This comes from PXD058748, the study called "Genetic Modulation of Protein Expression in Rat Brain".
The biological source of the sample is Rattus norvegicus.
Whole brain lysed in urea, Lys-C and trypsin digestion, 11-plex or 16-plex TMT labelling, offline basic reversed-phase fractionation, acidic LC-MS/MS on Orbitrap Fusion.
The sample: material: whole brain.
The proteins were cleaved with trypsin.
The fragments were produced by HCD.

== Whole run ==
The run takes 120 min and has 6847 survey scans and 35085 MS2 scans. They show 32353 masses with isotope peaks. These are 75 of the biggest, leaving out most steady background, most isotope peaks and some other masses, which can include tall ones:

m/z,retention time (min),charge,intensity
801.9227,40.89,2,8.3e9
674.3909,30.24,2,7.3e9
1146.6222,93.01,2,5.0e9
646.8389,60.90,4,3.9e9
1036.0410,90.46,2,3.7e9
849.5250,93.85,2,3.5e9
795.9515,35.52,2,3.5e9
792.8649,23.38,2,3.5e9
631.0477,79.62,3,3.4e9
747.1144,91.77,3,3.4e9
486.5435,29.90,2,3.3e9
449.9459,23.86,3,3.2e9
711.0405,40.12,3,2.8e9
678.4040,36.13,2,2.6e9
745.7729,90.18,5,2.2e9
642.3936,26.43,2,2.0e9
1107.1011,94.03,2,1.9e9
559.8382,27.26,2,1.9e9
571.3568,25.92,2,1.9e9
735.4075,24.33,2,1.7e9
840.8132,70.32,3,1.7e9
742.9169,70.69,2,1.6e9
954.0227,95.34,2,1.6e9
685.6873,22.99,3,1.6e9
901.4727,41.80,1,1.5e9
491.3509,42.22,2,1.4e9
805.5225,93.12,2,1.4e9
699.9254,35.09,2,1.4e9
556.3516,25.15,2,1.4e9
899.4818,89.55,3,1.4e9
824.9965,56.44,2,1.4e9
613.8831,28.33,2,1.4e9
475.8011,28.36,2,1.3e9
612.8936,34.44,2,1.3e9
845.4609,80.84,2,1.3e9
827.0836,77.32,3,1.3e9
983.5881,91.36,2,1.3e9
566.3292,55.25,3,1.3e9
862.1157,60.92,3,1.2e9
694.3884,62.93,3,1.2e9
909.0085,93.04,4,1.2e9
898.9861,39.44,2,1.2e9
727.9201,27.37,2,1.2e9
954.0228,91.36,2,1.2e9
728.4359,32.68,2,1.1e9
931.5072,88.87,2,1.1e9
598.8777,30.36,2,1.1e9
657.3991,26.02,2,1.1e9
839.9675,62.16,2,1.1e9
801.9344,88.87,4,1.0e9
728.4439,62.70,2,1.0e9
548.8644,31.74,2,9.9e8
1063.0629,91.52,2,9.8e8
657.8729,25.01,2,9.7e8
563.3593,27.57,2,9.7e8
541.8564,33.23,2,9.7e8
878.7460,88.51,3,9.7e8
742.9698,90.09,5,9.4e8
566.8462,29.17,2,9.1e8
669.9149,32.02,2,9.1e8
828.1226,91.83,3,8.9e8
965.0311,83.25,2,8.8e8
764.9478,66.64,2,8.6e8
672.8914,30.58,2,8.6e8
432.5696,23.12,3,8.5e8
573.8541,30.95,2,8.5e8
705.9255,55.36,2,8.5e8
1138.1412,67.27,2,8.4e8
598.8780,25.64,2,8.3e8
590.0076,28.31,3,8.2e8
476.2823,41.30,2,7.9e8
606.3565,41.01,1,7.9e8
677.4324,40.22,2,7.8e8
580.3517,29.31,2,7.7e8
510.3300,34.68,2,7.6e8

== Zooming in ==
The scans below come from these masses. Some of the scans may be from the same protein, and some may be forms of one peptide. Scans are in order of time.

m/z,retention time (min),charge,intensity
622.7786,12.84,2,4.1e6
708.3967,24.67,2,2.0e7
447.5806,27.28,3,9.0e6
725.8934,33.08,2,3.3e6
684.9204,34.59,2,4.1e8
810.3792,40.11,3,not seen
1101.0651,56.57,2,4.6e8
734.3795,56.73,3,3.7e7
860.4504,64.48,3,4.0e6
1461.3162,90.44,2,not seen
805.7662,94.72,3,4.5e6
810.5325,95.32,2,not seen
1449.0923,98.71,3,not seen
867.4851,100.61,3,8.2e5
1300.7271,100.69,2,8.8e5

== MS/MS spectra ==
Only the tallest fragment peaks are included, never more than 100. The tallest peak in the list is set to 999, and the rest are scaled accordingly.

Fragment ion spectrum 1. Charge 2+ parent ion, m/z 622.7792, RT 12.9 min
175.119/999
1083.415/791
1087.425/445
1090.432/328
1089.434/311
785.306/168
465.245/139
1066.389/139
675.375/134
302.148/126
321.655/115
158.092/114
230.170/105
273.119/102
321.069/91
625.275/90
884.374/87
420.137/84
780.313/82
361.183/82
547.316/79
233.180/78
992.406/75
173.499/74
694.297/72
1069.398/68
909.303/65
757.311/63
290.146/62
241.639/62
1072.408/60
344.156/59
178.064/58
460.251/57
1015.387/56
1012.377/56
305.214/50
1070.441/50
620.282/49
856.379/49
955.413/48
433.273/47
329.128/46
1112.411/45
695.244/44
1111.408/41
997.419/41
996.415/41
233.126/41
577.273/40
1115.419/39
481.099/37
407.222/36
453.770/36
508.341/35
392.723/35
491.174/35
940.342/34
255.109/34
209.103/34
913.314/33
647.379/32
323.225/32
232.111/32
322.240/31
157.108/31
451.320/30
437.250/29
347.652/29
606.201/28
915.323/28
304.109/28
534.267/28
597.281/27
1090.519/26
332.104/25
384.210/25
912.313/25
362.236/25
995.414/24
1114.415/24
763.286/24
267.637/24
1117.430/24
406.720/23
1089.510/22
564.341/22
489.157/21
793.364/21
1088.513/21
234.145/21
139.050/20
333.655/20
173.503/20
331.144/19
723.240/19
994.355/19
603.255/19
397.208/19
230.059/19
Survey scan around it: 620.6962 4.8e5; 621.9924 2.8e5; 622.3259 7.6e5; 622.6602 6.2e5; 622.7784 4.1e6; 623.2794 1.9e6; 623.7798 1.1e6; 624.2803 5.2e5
Matched peaks:
y1+: 175.119
y2+: 290.146
y3+: 361.183
y4+: 460.251
y5+: 620.282
y6+: 780.313
b1+: 465.245
b2+: 625.275
b3+: 785.306
b4+: 884.374
b5+: 955.413
b6+: 1070.441
y1-H2O+: 157.108
y1-NH3+: 158.092
y2-NH3+: 273.119
y3-NH3+: 344.156
y5-NH3+: 603.255
y6-NH3+: 763.286
a1+: 437.250
a2+: 597.281
a3+: 757.311
a4+: 856.379
internal-C[Carbamidomethyl]VA: 331.144
internal-C[Carbamidomethyl]C[Carbamidomethyl]V: 420.137
internal-C[Carbamidomethyl]C[Carbamidomethyl]VA: 491.174
cleaved tag: 305.214
Candidates:
1. [TMTpro]-C[Carbamidomethyl]C[Carbamidomethyl]C[Carbamidomethyl]VADR - 0.99

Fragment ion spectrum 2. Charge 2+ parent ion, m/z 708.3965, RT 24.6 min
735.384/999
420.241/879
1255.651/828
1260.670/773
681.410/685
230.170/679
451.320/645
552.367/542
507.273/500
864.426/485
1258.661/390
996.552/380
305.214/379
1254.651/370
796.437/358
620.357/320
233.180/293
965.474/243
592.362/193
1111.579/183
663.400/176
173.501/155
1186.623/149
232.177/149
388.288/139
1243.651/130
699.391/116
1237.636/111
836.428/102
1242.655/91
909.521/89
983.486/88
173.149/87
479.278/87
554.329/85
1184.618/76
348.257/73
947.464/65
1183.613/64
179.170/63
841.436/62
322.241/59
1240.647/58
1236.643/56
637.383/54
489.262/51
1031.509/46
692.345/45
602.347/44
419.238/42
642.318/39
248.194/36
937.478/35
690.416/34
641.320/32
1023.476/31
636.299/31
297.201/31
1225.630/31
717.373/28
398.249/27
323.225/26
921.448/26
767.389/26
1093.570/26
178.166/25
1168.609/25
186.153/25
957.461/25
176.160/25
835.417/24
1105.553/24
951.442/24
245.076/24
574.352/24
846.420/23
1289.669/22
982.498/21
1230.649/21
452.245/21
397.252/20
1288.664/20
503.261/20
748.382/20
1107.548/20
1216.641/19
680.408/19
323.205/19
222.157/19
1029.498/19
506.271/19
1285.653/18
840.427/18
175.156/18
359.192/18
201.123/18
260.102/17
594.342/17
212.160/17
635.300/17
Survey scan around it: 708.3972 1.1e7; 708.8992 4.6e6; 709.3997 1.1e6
Matched peaks:
y1+: 451.320
y2+: 552.367
y3+: 681.410
y4+: 796.437
y5+: 909.521
y6+: 996.552
b1+: 420.241
b2+: 507.273
b3+: 620.357
b4+: 735.384
b5+: 864.426
b6+: 965.474
y3-H2O+: 663.400
b2-H2O+: 489.262
b3-H2O+: 602.347
b4-H2O+: 717.373
b5-H2O+: 846.420
b6-H2O+: 947.464
a2+: 479.278
a3+: 592.362
a5+: 836.428
a6+: 937.478
parent-H2O++: 699.391
internal-SI: 201.123
internal-DE: 245.076
cleaved tag: 305.214
Candidates:
1. [TMTpro]-DSIDETK[TMTpro] - 0.99

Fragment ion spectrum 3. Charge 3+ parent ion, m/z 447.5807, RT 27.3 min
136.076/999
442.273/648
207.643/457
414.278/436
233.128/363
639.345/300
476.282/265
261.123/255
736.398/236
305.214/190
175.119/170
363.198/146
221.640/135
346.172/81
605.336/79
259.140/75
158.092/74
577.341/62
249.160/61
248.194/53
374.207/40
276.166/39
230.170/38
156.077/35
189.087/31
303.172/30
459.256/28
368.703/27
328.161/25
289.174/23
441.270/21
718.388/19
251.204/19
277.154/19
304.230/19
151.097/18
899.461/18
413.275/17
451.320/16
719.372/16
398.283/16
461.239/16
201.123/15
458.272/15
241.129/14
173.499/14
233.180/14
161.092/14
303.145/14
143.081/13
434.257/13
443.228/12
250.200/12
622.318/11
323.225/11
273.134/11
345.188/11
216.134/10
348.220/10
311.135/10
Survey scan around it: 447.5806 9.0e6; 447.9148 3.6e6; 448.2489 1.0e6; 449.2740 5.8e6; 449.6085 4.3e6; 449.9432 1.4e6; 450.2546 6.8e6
Matched peaks:
y1+: 175.119
y2+: 276.166
y3+: 363.198
y4+: 476.282
y5+: 639.345
y6+: 736.398
y6++: 368.703
y7+: 899.461
b1+: 442.273
b1++: 221.640
b2+: 605.336
b2++: 303.172
y1-NH3+: 158.092
y2-NH3+: 259.140
y3-H2O+: 345.188
y3-NH3+: 346.172
y4-H2O+: 458.272
y4-NH3+: 459.256
y5-NH3+: 622.318
y6-H2O+: 718.388
y6-NH3+: 719.372
a1+: 414.278
a2+: 577.341
internal-ST-CO: 161.092
internal-ST: 189.087
internal-IS: 201.123
internal-YP-CO: 233.128
internal-YI-CO: 249.160
internal-YP: 261.123
internal-YI: 277.154
internal-PYI: 374.207
internal-PYIS: 461.239
imm Y: 136.076
cleaved tag: 305.214
Candidates:
1. [TMTpro]-HYPYISTR - 0.99

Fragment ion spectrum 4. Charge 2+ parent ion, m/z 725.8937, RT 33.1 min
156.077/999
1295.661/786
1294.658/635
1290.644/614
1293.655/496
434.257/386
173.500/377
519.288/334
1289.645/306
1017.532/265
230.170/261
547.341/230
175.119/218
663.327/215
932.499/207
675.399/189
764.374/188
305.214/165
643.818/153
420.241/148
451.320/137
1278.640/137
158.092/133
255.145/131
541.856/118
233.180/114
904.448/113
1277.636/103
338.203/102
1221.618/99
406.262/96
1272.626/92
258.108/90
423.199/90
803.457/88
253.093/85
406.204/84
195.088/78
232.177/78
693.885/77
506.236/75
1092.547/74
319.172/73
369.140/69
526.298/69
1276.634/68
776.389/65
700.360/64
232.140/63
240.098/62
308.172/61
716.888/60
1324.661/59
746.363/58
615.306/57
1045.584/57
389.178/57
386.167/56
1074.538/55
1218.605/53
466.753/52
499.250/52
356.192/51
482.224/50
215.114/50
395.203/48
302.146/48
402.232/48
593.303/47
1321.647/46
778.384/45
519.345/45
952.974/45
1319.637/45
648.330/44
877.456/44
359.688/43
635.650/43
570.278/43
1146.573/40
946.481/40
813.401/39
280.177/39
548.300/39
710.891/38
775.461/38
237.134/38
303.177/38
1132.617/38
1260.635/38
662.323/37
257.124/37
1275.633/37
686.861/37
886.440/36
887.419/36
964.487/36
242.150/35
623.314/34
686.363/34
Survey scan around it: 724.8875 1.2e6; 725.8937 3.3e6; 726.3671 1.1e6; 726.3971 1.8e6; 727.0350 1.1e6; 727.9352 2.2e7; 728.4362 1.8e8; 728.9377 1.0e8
Matched peaks:
y1+: 175.119
y2+: 232.140
y3+: 319.172
y4+: 406.204
y5+: 519.288
y6+: 648.330
y7+: 776.389
y8+: 904.448
y9+: 1017.532
b1+: 434.257
b2+: 547.341
b3+: 675.399
b4+: 803.457
b5+: 932.499
b6+: 1045.584
b7+: 1132.617
y1-NH3+: 158.092
y2-NH3+: 215.114
y3-NH3+: 302.146
y4-NH3+: 389.178
y8-H2O+: 886.440
y8-NH3+: 887.419
a1+: 406.262
a2+: 519.345
a4+: 775.461
parent-H2O++: 716.888
internal-QQE: 386.167
internal-IQQE: 499.250
cleaved tag: 305.214
Candidates:
1. [TMTpro]-EIQQELSSGR - 0.99

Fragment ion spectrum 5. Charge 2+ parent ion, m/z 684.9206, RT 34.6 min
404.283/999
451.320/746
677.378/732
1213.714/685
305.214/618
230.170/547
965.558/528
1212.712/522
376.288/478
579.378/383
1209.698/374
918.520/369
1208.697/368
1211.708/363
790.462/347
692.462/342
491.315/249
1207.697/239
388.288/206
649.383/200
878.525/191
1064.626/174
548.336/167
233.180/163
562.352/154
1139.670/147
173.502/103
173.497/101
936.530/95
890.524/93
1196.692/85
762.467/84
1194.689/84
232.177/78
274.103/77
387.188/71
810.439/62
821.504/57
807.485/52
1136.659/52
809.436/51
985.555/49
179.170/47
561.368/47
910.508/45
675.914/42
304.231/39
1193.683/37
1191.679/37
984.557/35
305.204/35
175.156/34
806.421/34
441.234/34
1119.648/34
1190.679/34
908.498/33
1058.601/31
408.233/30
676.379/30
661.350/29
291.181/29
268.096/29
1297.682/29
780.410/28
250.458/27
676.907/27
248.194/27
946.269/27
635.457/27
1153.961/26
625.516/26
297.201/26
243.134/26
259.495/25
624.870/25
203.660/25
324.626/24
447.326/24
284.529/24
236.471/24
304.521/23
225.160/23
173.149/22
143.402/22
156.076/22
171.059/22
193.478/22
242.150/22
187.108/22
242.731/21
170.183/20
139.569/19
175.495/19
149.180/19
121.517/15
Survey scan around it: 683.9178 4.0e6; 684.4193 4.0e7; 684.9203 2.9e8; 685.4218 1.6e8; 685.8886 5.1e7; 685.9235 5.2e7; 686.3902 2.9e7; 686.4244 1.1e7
Matched peaks:
y1+: 451.320
y2+: 579.378
y3+: 692.462
y4+: 821.504
y5+: 878.525
y6+: 965.558
b1+: 404.283
b2+: 491.315
b3+: 548.336
b4+: 677.378
b5+: 790.462
b6+: 918.520
y2-H2O+: 561.368
y2-NH3+: 562.352
a1+: 376.288
a4+: 649.383
a5+: 762.467
a6+: 890.524
parent-H2O++: 675.914
internal-LQ: 242.150
internal-EL: 243.134
internal-SGE: 274.103
internal-SGEL: 387.188
cleaved tag: 305.214
Candidates:
1. [TMTpro]-VSGELQK[TMTpro] - 0.99

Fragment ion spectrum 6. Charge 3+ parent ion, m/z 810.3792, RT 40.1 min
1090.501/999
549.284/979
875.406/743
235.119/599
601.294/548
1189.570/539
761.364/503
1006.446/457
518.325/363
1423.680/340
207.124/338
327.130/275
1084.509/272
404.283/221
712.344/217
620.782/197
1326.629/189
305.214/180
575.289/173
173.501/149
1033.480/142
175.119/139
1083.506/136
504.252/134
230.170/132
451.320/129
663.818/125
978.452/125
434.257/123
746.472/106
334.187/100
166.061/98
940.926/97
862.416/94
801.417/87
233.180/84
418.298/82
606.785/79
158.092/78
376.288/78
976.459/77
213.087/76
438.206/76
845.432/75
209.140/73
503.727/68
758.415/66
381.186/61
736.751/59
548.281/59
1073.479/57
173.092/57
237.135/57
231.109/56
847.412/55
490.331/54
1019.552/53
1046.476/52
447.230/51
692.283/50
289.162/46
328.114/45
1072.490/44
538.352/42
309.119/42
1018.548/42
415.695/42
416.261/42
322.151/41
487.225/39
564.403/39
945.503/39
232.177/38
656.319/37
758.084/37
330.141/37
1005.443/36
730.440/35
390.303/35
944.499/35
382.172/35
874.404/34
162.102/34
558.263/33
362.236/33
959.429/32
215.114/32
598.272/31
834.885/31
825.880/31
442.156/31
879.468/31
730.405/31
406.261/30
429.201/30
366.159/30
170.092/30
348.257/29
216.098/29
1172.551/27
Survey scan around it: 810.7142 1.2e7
Matched peaks:
y1+: 175.119
y3+: 289.162
y5+: 447.230
y6+: 504.252
y7+: 575.289
y8++: 381.186
y9+: 862.416
y10+: 976.459
y11+: 1033.480
y12+: 1090.501
y13+: 1189.570
y14+: 1326.629
y14++: 663.818
y15+: 1423.680
y15++: 712.344
y19++: 940.926
b1+: 434.257
b2+: 549.284
b4+: 761.364
b5+: 875.406
b6+: 1006.446
b8++: 620.782
b13++: 834.885
y1-NH3+: 158.092
y2-NH3+: 215.114
y6-NH3+: 487.225
y7-NH3+: 558.263
y10-NH3+: 959.429
y12-H2O+: 1072.490
y12-NH3+: 1073.479
y13-NH3+: 1172.551
b13-H2O++: 825.880
a1+: 406.261
a5+: 847.412
a6+: 978.452
internal-PH-CO: 207.124
internal-HV-CO: 209.140
internal-DP: 213.087
internal-NT: 216.098
internal-PH: 235.119
internal-HV: 237.135
internal-PDN: 327.130
internal-DPD: 328.114
internal-GGNT: 330.141
internal-PHV: 334.187
internal-MPH: 366.159
internal-DPDN: 442.156
internal-PDNMPH: 692.283
cleaved tag: 305.214
Candidates:
1. [TMTpro]-EDPDNMPHVGGNTWAGGTGGR - 0.99

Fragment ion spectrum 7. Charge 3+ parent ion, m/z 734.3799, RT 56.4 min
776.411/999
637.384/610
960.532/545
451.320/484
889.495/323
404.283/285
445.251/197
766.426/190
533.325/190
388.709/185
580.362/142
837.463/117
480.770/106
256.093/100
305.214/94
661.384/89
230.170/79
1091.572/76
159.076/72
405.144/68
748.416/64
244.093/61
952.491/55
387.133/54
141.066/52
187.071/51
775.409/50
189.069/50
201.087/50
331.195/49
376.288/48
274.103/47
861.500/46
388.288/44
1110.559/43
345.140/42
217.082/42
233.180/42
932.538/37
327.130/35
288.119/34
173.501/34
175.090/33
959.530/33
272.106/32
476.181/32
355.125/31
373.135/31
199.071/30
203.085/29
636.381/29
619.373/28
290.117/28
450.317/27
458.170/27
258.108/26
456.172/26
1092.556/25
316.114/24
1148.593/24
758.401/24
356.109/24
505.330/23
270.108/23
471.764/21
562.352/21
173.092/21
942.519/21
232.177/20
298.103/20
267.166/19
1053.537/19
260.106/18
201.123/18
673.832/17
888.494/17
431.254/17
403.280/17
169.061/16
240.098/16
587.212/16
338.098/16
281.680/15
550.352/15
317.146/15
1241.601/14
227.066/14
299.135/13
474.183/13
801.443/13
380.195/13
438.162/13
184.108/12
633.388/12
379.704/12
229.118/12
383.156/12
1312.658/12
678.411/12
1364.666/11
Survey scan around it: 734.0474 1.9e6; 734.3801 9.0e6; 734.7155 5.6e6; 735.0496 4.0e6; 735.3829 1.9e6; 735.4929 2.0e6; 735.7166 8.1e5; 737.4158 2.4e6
Matched peaks:
y1+: 451.320
y2+: 580.362
y3+: 637.384
y4+: 766.426
y5+: 837.463
y6+: 952.491
y7+: 1053.537
y8+: 1110.559
y9+: 1241.601
b1+: 404.283
b2+: 533.325
b3+: 661.384
b4+: 776.411
b5+: 889.495
b6+: 960.532
b7+: 1091.572
b8+: 1148.593
b10+: 1364.666
y2-H2O+: 562.352
y2-H2O++: 281.680
y3-H2O+: 619.373
y4-H2O+: 748.416
y8-H2O+: 1092.556
b4-H2O+: 758.401
b6-H2O+: 942.519
a1+: 376.288
a2+: 505.330
a3+: 633.388
a5+: 861.500
a6+: 932.538
internal-GT-H2O: 141.066
internal-GT: 159.076
internal-AE-CO: 173.092
internal-AM-CO: 175.090
internal-DA: 187.071
internal-MG: 189.069
internal-TD-H2O: 199.071
internal-AE: 201.087
internal-DL-CO: 201.123
internal-AM: 203.085
internal-TD: 217.082
internal-DL: 229.118
internal-EQ-H2O: 240.098
internal-QD: 244.093
internal-GTD-H2O: 256.093
internal-EQ: 258.108
internal-AMG: 260.106
internal-TDA-H2O: 270.108
internal-MGT-H2O: 272.106
internal-GTD: 274.103
internal-TDA: 288.119
internal-MGT: 290.117
internal-DAE-H2O: 298.103
internal-DAE: 316.114
internal-GTDA: 345.140
internal-EQD-H2O: 355.125
internal-EQD: 373.135
internal-MGTD: 405.144
cleaved tag: 305.214
Candidates:
1. [TMTpro]-VEQDLAMGTDAEGEK[TMTpro] - 0.99

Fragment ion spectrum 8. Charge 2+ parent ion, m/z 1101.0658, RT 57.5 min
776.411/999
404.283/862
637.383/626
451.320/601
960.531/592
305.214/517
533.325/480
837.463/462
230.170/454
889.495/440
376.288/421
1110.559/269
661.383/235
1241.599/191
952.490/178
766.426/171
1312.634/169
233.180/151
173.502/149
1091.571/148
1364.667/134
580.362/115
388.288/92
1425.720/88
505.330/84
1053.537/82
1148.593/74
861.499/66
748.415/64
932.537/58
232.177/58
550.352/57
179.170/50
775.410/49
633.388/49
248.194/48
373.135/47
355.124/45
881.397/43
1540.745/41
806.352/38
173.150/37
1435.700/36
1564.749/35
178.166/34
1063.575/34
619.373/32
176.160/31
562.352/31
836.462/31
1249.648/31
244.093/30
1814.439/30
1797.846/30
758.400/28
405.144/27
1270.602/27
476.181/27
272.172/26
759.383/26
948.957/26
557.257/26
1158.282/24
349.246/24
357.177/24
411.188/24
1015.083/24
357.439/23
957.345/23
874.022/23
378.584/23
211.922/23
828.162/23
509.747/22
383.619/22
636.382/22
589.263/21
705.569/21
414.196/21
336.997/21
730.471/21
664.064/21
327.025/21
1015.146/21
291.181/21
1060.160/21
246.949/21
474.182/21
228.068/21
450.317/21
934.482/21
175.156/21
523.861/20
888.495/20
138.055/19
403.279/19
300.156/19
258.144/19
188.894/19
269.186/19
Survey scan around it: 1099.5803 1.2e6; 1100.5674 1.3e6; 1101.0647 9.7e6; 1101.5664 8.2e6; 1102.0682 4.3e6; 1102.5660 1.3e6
Same neutral mass as scan 7, in a different charge state. Shared peaks include that scan's y2+, y3+, y4+, y5+, y6+, y7+, y8+ and y9+.
Matched peaks:
y1+: 451.320
y2+: 580.362
y3+: 637.383
y4+: 766.426
y5+: 837.463
y6+: 952.490
y7+: 1053.537
y8+: 1110.559
y9+: 1241.599
y10+: 1312.634
y11+: 1425.720
y12+: 1540.745
y14+: 1797.846
b1+: 404.283
b2+: 533.325
b3+: 661.383
b4+: 776.411
b5+: 889.495
b6+: 960.531
b7+: 1091.571
b8+: 1148.593
b9+: 1249.648
b10+: 1364.667
b11+: 1435.700
b12+: 1564.749
y2-H2O+: 562.352
y3-H2O+: 619.373
y4-H2O+: 748.415
y6-H2O+: 934.482
b4-H2O+: 758.400
b4-NH3+: 759.383
a1+: 376.288
a2+: 505.330
a3+: 633.388
a5+: 861.499
a6+: 932.537
a7+: 1063.575
internal-QD: 244.093
internal-DLA: 300.156
internal-EQD-H2O: 355.124
internal-QDL: 357.177
internal-EQD: 373.135
internal-MGTD: 405.144
cleaved tag: 305.214
Candidates:
1. [TMTpro]-VEQDLAMGTDAEGEK[TMTpro] - 0.99

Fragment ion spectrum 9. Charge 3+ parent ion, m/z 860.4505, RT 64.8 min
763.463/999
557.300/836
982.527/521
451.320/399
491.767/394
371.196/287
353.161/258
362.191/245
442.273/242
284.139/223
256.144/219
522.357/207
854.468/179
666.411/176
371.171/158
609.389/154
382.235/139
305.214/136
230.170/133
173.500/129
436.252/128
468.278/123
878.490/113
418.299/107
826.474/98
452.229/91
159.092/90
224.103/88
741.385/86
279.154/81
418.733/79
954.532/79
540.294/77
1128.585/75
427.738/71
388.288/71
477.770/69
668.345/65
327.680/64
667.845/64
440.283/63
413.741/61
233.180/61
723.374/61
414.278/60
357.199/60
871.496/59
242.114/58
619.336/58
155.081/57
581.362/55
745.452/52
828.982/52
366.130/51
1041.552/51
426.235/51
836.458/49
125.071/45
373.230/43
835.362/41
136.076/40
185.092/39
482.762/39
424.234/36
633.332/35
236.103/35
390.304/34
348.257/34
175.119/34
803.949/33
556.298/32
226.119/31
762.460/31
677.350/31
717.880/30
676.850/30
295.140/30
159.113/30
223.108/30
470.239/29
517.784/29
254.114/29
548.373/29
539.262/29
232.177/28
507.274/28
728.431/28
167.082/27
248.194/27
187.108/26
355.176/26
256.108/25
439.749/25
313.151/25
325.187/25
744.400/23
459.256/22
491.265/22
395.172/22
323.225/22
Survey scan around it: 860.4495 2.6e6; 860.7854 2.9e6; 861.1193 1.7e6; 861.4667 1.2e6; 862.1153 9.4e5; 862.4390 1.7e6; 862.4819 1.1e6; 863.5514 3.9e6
Matched peaks:
y1+: 451.320
y2+: 522.357
y3+: 609.389
y4+: 666.411
y5+: 763.463
y5++: 382.235
y6+: 878.490
y6++: 439.749
y7+: 1041.552
y8+: 1128.585
b1+: 442.273
b2+: 557.300
b2++: 279.154
b3++: 327.680
b4+: 741.385
b4++: 371.196
b5+: 854.468
b5++: 427.738
b6+: 982.527
b6++: 491.767
b7++: 540.294
b8++: 633.332
b9++: 676.850
y5-H2O+: 745.452
y5-H2O++: 373.230
b4-H2O+: 723.374
b4-H2O++: 362.191
b5-H2O+: 836.458
b5-H2O++: 418.733
b6-H2O++: 482.762
b9-H2O++: 667.845
a1+: 414.278
a5+: 826.474
a6+: 954.532
internal-PG: 155.081
internal-SV-CO: 159.113
internal-PS-H2O: 167.082
internal-PS: 185.092
internal-SV: 187.108
internal-PGS-H2O: 224.103
internal-QP: 226.119
internal-PGS: 242.114
internal-PW-CO: 256.144
internal-PW: 284.139
internal-PGSA: 313.151
internal-PWS-H2O: 353.161
internal-SYD: 366.130
internal-PWS: 371.171
internal-PSLQ: 426.235
internal-PWSV: 470.239
imm Y: 136.076
imm W: 159.092
cleaved tag: 305.214
b9-H2O++ isotope: 668.345
b9++ isotope: 677.350
Candidates:
1. [TMTpro]-HDPSLQPWSVSYDPGSAK[TMTpro] - 0.99

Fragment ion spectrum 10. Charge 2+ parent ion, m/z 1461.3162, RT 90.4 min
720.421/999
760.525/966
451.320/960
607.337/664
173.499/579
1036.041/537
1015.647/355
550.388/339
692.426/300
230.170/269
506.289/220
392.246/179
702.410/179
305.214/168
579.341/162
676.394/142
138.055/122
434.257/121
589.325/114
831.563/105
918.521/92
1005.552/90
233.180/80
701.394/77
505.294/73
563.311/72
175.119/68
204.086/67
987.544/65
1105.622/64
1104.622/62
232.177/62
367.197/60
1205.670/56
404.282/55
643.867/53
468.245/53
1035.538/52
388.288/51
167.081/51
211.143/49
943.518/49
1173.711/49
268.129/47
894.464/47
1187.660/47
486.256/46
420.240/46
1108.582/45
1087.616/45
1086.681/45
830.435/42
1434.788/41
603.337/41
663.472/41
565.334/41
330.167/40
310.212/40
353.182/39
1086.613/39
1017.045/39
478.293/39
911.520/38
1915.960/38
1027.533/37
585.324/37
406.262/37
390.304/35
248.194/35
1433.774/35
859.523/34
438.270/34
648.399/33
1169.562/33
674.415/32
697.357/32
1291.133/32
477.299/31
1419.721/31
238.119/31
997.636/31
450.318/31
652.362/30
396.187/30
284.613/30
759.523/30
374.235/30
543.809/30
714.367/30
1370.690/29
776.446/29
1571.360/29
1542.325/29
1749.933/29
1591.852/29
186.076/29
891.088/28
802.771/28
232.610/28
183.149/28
Matched peaks:
y1+: 451.320
y2+: 550.388
y3+: 663.472
y4+: 760.525
y5+: 831.563
y7+: 1015.647
y8+: 1086.681
y9+: 1173.711
b1+: 392.246
b2+: 506.289
b3+: 607.337
b4+: 720.421
b6+: 918.521
b7+: 1005.552
b8+: 1104.622
b9+: 1205.670
b11+: 1433.774
y7-H2O+: 997.636
b3-H2O+: 589.325
b4-H2O+: 702.410
b7-H2O+: 987.544
b8-H2O+: 1086.613
b9-H2O+: 1187.660
a2+: 478.293
a3+: 579.341
a4+: 692.426
internal-LP-CO: 183.149
internal-LP: 211.143
internal-PLV: 310.212
internal-TVE: 330.167
internal-PSAP: 353.182
internal-PTSVT: 486.256
internal-PSAPLV: 565.334
internal-PTSVTV: 585.324
cleaved tag: 305.214
b8-H2O+ isotope: 1087.616
b8+ isotope: 1105.622
b11+ isotope: 1434.788
Candidates:
1. [TMTpro]-SNTLPTSVTVEISDSAPSAPLVK[TMTpro] - 0.99

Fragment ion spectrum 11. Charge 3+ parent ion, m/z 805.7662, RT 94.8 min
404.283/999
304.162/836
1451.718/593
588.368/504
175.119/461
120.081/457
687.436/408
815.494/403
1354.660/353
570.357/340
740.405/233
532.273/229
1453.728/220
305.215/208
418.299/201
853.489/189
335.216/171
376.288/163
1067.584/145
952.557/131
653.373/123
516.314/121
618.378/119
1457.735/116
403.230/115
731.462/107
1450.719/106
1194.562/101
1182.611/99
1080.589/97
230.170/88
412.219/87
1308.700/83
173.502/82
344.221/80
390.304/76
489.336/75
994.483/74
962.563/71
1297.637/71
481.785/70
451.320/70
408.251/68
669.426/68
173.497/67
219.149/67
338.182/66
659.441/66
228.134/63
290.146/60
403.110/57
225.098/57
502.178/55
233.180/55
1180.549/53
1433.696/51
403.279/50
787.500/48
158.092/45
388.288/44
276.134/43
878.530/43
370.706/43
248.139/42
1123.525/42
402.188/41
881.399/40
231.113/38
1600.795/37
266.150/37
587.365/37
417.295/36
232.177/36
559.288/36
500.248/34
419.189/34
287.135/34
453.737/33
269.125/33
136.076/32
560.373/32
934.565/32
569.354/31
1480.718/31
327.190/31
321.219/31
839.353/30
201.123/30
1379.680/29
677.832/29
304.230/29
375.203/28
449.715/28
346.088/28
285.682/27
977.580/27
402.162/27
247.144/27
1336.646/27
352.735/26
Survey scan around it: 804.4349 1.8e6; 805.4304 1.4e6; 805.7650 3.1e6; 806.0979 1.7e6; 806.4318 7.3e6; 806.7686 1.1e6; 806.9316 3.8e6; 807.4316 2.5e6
Matched peaks:
y1+: 175.119
y2+: 290.146
y3+: 403.230
y4+: 516.314
y5+: 653.373
y5++: 327.190
y6+: 740.405
y6++: 370.706
y7+: 853.489
y8+: 952.557
y9+: 1067.584
y10+: 1182.611
y11+: 1297.637
y12+: 1354.660
y12++: 677.832
y13+: 1453.728
y14+: 1600.795
b1+: 404.283
b3+: 588.368
b4+: 687.436
b5+: 815.494
b6+: 962.563
y1-NH3+: 158.092
y12-H2O+: 1336.646
b3-H2O+: 570.357
b4-H2O+: 669.426
a1+: 376.288
a3+: 560.373
a4+: 659.441
a5+: 787.500
a6+: 934.565
internal-LS: 201.123
internal-FV-CO: 219.149
internal-SH: 225.098
internal-VQ: 228.134
internal-FV: 247.144
internal-QF-CO: 248.139
internal-QF: 276.134
internal-LSH: 338.182
internal-DDD: 346.088
internal-VQF: 375.203
internal-GDDD: 403.110
internal-PSVQ: 412.219
internal-PSVQF: 559.288
imm F: 120.081
cleaved tag: 305.215
Candidates:
1. [TMTpro]-VPSVQFVGDDDVLSHILDR - 0.99
Likely also present: [TMTpro]-IAELFSDLDER, 2+, precursor 806.43. Ions: y2+ 304.162, y3+ 419.189, b2+ 489.336, y4+ 532.273, b3+ 618.378, b4+ 731.462, b5+ 878.530, y7+ 881.399, y8+ 994.483, b7+ 1080.589, y9+ 1123.525, y10+ 1194.562, b9+ 1308.700

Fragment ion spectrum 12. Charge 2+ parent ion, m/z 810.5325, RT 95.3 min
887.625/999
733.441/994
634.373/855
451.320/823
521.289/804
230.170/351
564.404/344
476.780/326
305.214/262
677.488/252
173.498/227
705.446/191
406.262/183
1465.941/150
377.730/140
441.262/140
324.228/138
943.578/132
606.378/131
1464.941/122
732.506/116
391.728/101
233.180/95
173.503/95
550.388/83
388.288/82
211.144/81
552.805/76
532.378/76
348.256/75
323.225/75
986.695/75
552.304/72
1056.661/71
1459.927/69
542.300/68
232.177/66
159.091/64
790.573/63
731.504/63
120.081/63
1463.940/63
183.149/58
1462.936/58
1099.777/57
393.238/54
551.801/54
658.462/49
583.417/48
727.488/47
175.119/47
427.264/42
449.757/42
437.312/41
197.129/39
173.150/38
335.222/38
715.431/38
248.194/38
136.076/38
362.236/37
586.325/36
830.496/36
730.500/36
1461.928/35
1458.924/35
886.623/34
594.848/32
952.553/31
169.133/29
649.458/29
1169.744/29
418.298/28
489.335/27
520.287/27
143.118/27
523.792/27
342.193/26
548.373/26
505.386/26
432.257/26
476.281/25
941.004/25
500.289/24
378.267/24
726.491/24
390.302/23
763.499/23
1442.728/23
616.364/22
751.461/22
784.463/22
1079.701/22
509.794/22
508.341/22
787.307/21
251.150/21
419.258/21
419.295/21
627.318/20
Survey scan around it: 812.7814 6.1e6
Matched peaks:
y1+: 451.320
y2+: 564.404
y3+: 677.488
y4+: 790.573
y5+: 887.625
y6+: 986.695
y7+: 1099.777
y7++: 550.388
b1+: 406.262
b2+: 521.289
b3+: 634.373
b4+: 733.441
b5+: 830.496
b6+: 943.578
b7+: 1056.661
b8+: 1169.744
b3-H2O+: 616.364
b4-H2O+: 715.431
a1+: 378.267
a3+: 606.378
a4+: 705.446
internal-VP-CO: 169.133
internal-PL-CO: 183.149
internal-VP: 197.129
internal-PL: 211.144
internal-PLL: 324.228
internal-PLLL: 437.312
cleaved tag: 305.214
Candidates:
1. [TMTpro]-TDLVPLLLK[TMTpro] - 0.99

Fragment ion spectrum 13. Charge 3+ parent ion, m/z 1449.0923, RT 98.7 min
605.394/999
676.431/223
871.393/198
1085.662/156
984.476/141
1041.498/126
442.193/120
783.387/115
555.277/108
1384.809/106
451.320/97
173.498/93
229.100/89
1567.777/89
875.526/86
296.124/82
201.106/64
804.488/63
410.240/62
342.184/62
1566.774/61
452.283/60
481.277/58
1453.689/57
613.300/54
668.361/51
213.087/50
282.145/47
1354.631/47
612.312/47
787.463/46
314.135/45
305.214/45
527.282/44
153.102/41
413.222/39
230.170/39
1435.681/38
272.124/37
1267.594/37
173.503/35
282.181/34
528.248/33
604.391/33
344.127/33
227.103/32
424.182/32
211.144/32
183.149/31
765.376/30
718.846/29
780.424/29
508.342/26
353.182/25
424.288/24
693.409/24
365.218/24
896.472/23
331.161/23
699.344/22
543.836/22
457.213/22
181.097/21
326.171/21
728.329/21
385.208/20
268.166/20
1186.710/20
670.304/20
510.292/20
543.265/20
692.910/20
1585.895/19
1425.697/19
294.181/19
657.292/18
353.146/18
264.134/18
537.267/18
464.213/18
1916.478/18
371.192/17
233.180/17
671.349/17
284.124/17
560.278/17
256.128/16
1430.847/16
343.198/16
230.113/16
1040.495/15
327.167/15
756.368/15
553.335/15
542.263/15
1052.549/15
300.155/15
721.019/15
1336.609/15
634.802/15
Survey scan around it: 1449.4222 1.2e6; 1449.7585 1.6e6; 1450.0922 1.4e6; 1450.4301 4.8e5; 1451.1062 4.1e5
Matched peaks:
y1+: 451.320
y2+: 508.342
y3+: 605.394
y4+: 676.431
y5+: 804.488
y6+: 875.526
y8+: 1085.662
y9+: 1186.710
y11+: 1384.809
y11++: 692.910
b1+: 452.283
b2+: 612.312
b3+: 699.344
b4+: 756.368
b5+: 871.393
b6+: 984.476
b7+: 1041.498
b9+: 1267.594
b10+: 1354.631
b11+: 1453.689
b12+: 1566.774
y5-NH3+: 787.463
b10-H2O+: 1336.609
b11-H2O+: 1435.681
a1+: 424.288
a3+: 671.349
a11+: 1425.697
internal-LP-CO: 183.149
internal-PM-CO: 201.106
internal-LP: 211.144
internal-PD: 213.087
internal-PE: 227.103
internal-PM: 229.100
internal-TQ: 230.113
internal-LGP: 268.166
internal-AEA: 272.124
internal-PTT-H2O: 282.145
internal-PLA: 282.181
internal-GPE: 284.124
internal-PES-H2O: 296.124
internal-PTT: 300.155
internal-PES: 314.135
internal-LPD: 326.171
internal-PML: 342.184
internal-TQL: 343.198
internal-DPM: 344.127
internal-APTT: 371.192
internal-LAEA: 385.208
internal-PLAQ: 410.240
internal-PMLA: 413.222
internal-PDTQ: 442.193
internal-LDPM: 457.213
internal-PLAQA: 481.277
internal-PTTPL: 510.292
internal-PMLAE: 542.263
internal-PDTQL: 555.277
internal-PMLAEA: 613.300
internal-PDTQLL: 668.361
cleaved tag: 305.214
y11++ isotope: 693.409
b12+ isotope: 1567.777
Candidates:
1. [TMTpro]-FC[Carbamidomethyl]SGDLGPESVLPDTQLLDPMLAEAPTTPLAQAPGK[TMTpro] - 0.99

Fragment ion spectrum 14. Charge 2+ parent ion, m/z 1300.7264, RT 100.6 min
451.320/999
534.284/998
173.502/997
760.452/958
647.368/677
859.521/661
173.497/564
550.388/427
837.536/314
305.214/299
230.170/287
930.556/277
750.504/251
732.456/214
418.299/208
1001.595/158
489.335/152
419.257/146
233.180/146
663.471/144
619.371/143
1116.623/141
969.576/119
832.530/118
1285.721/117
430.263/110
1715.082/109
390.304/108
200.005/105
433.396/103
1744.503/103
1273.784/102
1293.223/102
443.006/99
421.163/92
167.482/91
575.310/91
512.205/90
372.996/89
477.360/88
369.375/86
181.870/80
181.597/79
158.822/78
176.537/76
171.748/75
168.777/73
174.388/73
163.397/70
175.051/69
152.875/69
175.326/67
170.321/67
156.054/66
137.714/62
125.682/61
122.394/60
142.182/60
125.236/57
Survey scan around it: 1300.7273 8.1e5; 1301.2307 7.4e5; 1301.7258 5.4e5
Matched peaks:
y1+: 451.320
y2+: 550.388
y3+: 663.471
y4+: 750.504
y5+: 837.536
b1+: 419.257
b2+: 534.284
b3+: 647.368
b4+: 760.452
b5+: 859.521
b6+: 930.556
b7+: 1001.595
b8+: 1116.623
a3+: 619.371
a4+: 732.456
cleaved tag: 305.214
Candidates:
1. [TMTpro]-NDLLVAADSITNTMSSLVK[TMTpro] - 0.99

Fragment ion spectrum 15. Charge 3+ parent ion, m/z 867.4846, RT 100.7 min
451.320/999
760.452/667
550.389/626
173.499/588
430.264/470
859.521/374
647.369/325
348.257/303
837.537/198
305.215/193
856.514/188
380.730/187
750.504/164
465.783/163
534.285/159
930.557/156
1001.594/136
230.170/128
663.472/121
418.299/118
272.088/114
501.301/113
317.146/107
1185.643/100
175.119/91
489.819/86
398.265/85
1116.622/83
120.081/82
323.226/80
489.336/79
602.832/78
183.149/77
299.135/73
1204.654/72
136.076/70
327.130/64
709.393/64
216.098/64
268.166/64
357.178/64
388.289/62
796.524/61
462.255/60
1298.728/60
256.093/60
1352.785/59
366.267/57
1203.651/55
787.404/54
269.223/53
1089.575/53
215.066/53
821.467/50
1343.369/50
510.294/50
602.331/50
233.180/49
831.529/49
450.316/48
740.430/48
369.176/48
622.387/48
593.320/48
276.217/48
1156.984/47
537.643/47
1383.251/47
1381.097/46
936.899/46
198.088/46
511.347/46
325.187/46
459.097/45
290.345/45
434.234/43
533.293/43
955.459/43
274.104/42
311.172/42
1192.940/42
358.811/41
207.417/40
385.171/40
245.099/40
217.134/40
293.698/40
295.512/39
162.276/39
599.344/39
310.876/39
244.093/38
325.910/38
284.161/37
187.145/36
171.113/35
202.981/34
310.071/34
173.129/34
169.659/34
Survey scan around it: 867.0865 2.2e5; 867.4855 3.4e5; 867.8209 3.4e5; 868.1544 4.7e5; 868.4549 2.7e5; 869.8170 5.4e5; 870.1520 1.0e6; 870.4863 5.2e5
The same neutral mass as scan 14, in a different charge state and at about the same time. Shared peaks include that scan's b6+, b7+, b8+, y1+, y2+, y3+, y4+ and y5+.
Matched peaks:
y1+: 451.320
y2+: 550.389
y3+: 663.472
y4+: 750.504
y5+: 837.537
b2+: 534.285
b3+: 647.369
b4+: 760.452
b5+: 859.521
b6+: 930.557
b7+: 1001.594
b8+: 1116.622
b9+: 1203.651
b9-H2O+: 1185.643
b10-H2O+: 1298.728
a5+: 831.529
internal-ADS-H2O: 256.093
internal-ADS: 274.104
internal-TNT-H2O: 299.135
internal-TNT: 317.146
internal-VAAD: 357.178
cleaved tag: 305.215
b9+ isotope: 1204.654
Candidates:
1. [TMTpro]-NDLLVAADSITNTMSSLVK[TMTpro] - 0.99

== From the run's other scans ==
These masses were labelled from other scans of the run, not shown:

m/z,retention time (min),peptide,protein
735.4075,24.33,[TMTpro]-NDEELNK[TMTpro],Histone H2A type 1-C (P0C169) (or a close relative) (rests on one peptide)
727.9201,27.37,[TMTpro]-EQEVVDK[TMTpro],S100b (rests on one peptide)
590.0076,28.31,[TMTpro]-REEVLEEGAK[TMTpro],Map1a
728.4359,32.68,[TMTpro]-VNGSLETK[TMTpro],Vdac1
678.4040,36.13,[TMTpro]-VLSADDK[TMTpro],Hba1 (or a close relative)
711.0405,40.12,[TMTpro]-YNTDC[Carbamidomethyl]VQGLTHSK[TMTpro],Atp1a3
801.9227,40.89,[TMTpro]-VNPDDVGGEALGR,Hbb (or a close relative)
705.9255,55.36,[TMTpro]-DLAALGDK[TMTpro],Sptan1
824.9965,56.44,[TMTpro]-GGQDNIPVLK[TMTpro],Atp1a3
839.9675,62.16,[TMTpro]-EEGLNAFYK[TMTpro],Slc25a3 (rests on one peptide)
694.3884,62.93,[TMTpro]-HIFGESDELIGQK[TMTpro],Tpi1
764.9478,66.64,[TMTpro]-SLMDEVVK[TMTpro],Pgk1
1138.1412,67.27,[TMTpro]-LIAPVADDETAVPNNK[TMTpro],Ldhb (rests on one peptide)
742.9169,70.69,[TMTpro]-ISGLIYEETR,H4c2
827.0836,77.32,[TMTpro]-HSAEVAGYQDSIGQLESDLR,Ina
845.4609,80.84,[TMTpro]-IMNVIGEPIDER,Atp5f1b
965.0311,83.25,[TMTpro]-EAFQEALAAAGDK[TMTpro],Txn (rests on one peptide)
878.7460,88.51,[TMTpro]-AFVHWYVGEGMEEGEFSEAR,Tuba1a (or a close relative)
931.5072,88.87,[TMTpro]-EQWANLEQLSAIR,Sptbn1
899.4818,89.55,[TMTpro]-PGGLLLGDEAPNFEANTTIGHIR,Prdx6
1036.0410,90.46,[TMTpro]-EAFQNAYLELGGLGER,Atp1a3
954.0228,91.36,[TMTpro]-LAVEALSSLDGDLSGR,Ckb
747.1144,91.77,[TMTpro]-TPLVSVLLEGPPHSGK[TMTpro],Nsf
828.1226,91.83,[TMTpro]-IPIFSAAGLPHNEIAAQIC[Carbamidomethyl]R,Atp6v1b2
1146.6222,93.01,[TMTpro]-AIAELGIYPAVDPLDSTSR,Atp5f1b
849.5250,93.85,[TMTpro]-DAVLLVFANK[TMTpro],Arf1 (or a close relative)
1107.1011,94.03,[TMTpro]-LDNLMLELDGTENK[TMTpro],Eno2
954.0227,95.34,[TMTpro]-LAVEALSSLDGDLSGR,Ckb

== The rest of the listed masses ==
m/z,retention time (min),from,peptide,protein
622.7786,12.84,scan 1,[TMTpro]-C[Carbamidomethyl]C[Carbamidomethyl]C[Carbamidomethyl]VADR,Sdha
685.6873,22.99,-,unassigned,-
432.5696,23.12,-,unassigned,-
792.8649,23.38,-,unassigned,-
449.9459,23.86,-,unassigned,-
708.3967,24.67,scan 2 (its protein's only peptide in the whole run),[TMTpro]-DSIDETK[TMTpro],Pla2g7 (rests on one peptide)
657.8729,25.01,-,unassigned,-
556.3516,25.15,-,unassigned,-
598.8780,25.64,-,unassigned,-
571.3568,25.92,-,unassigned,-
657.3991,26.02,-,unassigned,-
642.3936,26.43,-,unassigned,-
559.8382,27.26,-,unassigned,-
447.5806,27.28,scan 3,[TMTpro]-HYPYISTR,Stxbp1
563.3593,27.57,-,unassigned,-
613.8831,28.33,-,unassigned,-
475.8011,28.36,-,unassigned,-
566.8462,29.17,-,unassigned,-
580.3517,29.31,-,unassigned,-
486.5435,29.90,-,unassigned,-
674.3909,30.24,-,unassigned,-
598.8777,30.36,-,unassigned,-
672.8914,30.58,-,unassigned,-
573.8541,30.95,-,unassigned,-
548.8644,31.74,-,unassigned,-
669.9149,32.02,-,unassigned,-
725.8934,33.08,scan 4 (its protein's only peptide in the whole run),[TMTpro]-EIQQELSSGR,Son (rests on one peptide)
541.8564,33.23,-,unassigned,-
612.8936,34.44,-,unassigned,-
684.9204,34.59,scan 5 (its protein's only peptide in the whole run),[TMTpro]-VSGELQK[TMTpro],Phpt1 (rests on one peptide)
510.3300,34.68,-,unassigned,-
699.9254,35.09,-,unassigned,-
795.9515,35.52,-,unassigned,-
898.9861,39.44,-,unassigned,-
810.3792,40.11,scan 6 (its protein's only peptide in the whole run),[TMTpro]-EDPDNMPHVGGNTWAGGTGGR,Vwa8 (rests on one peptide)
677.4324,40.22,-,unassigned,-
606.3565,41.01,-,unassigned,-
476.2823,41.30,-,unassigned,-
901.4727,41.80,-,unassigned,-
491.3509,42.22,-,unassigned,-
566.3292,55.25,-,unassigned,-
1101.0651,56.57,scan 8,[TMTpro]-VEQDLAMGTDAEGEK[TMTpro],Stxbp1
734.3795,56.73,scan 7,[TMTpro]-VEQDLAMGTDAEGEK[TMTpro],Stxbp1
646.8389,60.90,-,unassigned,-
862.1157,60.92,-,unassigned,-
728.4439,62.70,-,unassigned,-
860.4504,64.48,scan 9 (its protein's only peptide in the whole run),[TMTpro]-HDPSLQPWSVSYDPGSAK[TMTpro],Ca3 (rests on one peptide)
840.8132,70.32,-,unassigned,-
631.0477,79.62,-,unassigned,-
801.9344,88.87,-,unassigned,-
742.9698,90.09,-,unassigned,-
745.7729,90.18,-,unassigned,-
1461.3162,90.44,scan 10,[TMTpro]-SNTLPTSVTVEISDSAPSAPLVK[TMTpro],Cracd
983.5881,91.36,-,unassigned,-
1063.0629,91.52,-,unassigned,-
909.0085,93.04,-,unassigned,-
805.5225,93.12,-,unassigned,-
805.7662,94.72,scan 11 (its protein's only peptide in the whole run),[TMTpro]-VPSVQFVGDDDVLSHILDR,Orc2 (rests on one peptide)
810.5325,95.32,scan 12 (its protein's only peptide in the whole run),[TMTpro]-TDLVPLLLK[TMTpro],Ankrd27 (rests on one peptide)
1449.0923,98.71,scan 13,[TMTpro]-FC[Carbamidomethyl]SGDLGPESVLPDTQLLDPMLAEAPTTPLAQAPGK[TMTpro],Slc27a1
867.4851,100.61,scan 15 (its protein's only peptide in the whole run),[TMTpro]-NDLLVAADSITNTMSSLVK[TMTpro],Dtnb (rests on one peptide)
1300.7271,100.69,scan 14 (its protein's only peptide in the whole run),[TMTpro]-NDLLVAADSITNTMSSLVK[TMTpro],Dtnb (rests on one peptide)

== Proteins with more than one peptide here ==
- Scans 3, 7 and 8: 2 peptides of Syntaxin-binding protein 1 (Stxbp1, P61765). These scans cover residues 368-382 and 498-505 of its 594 residues.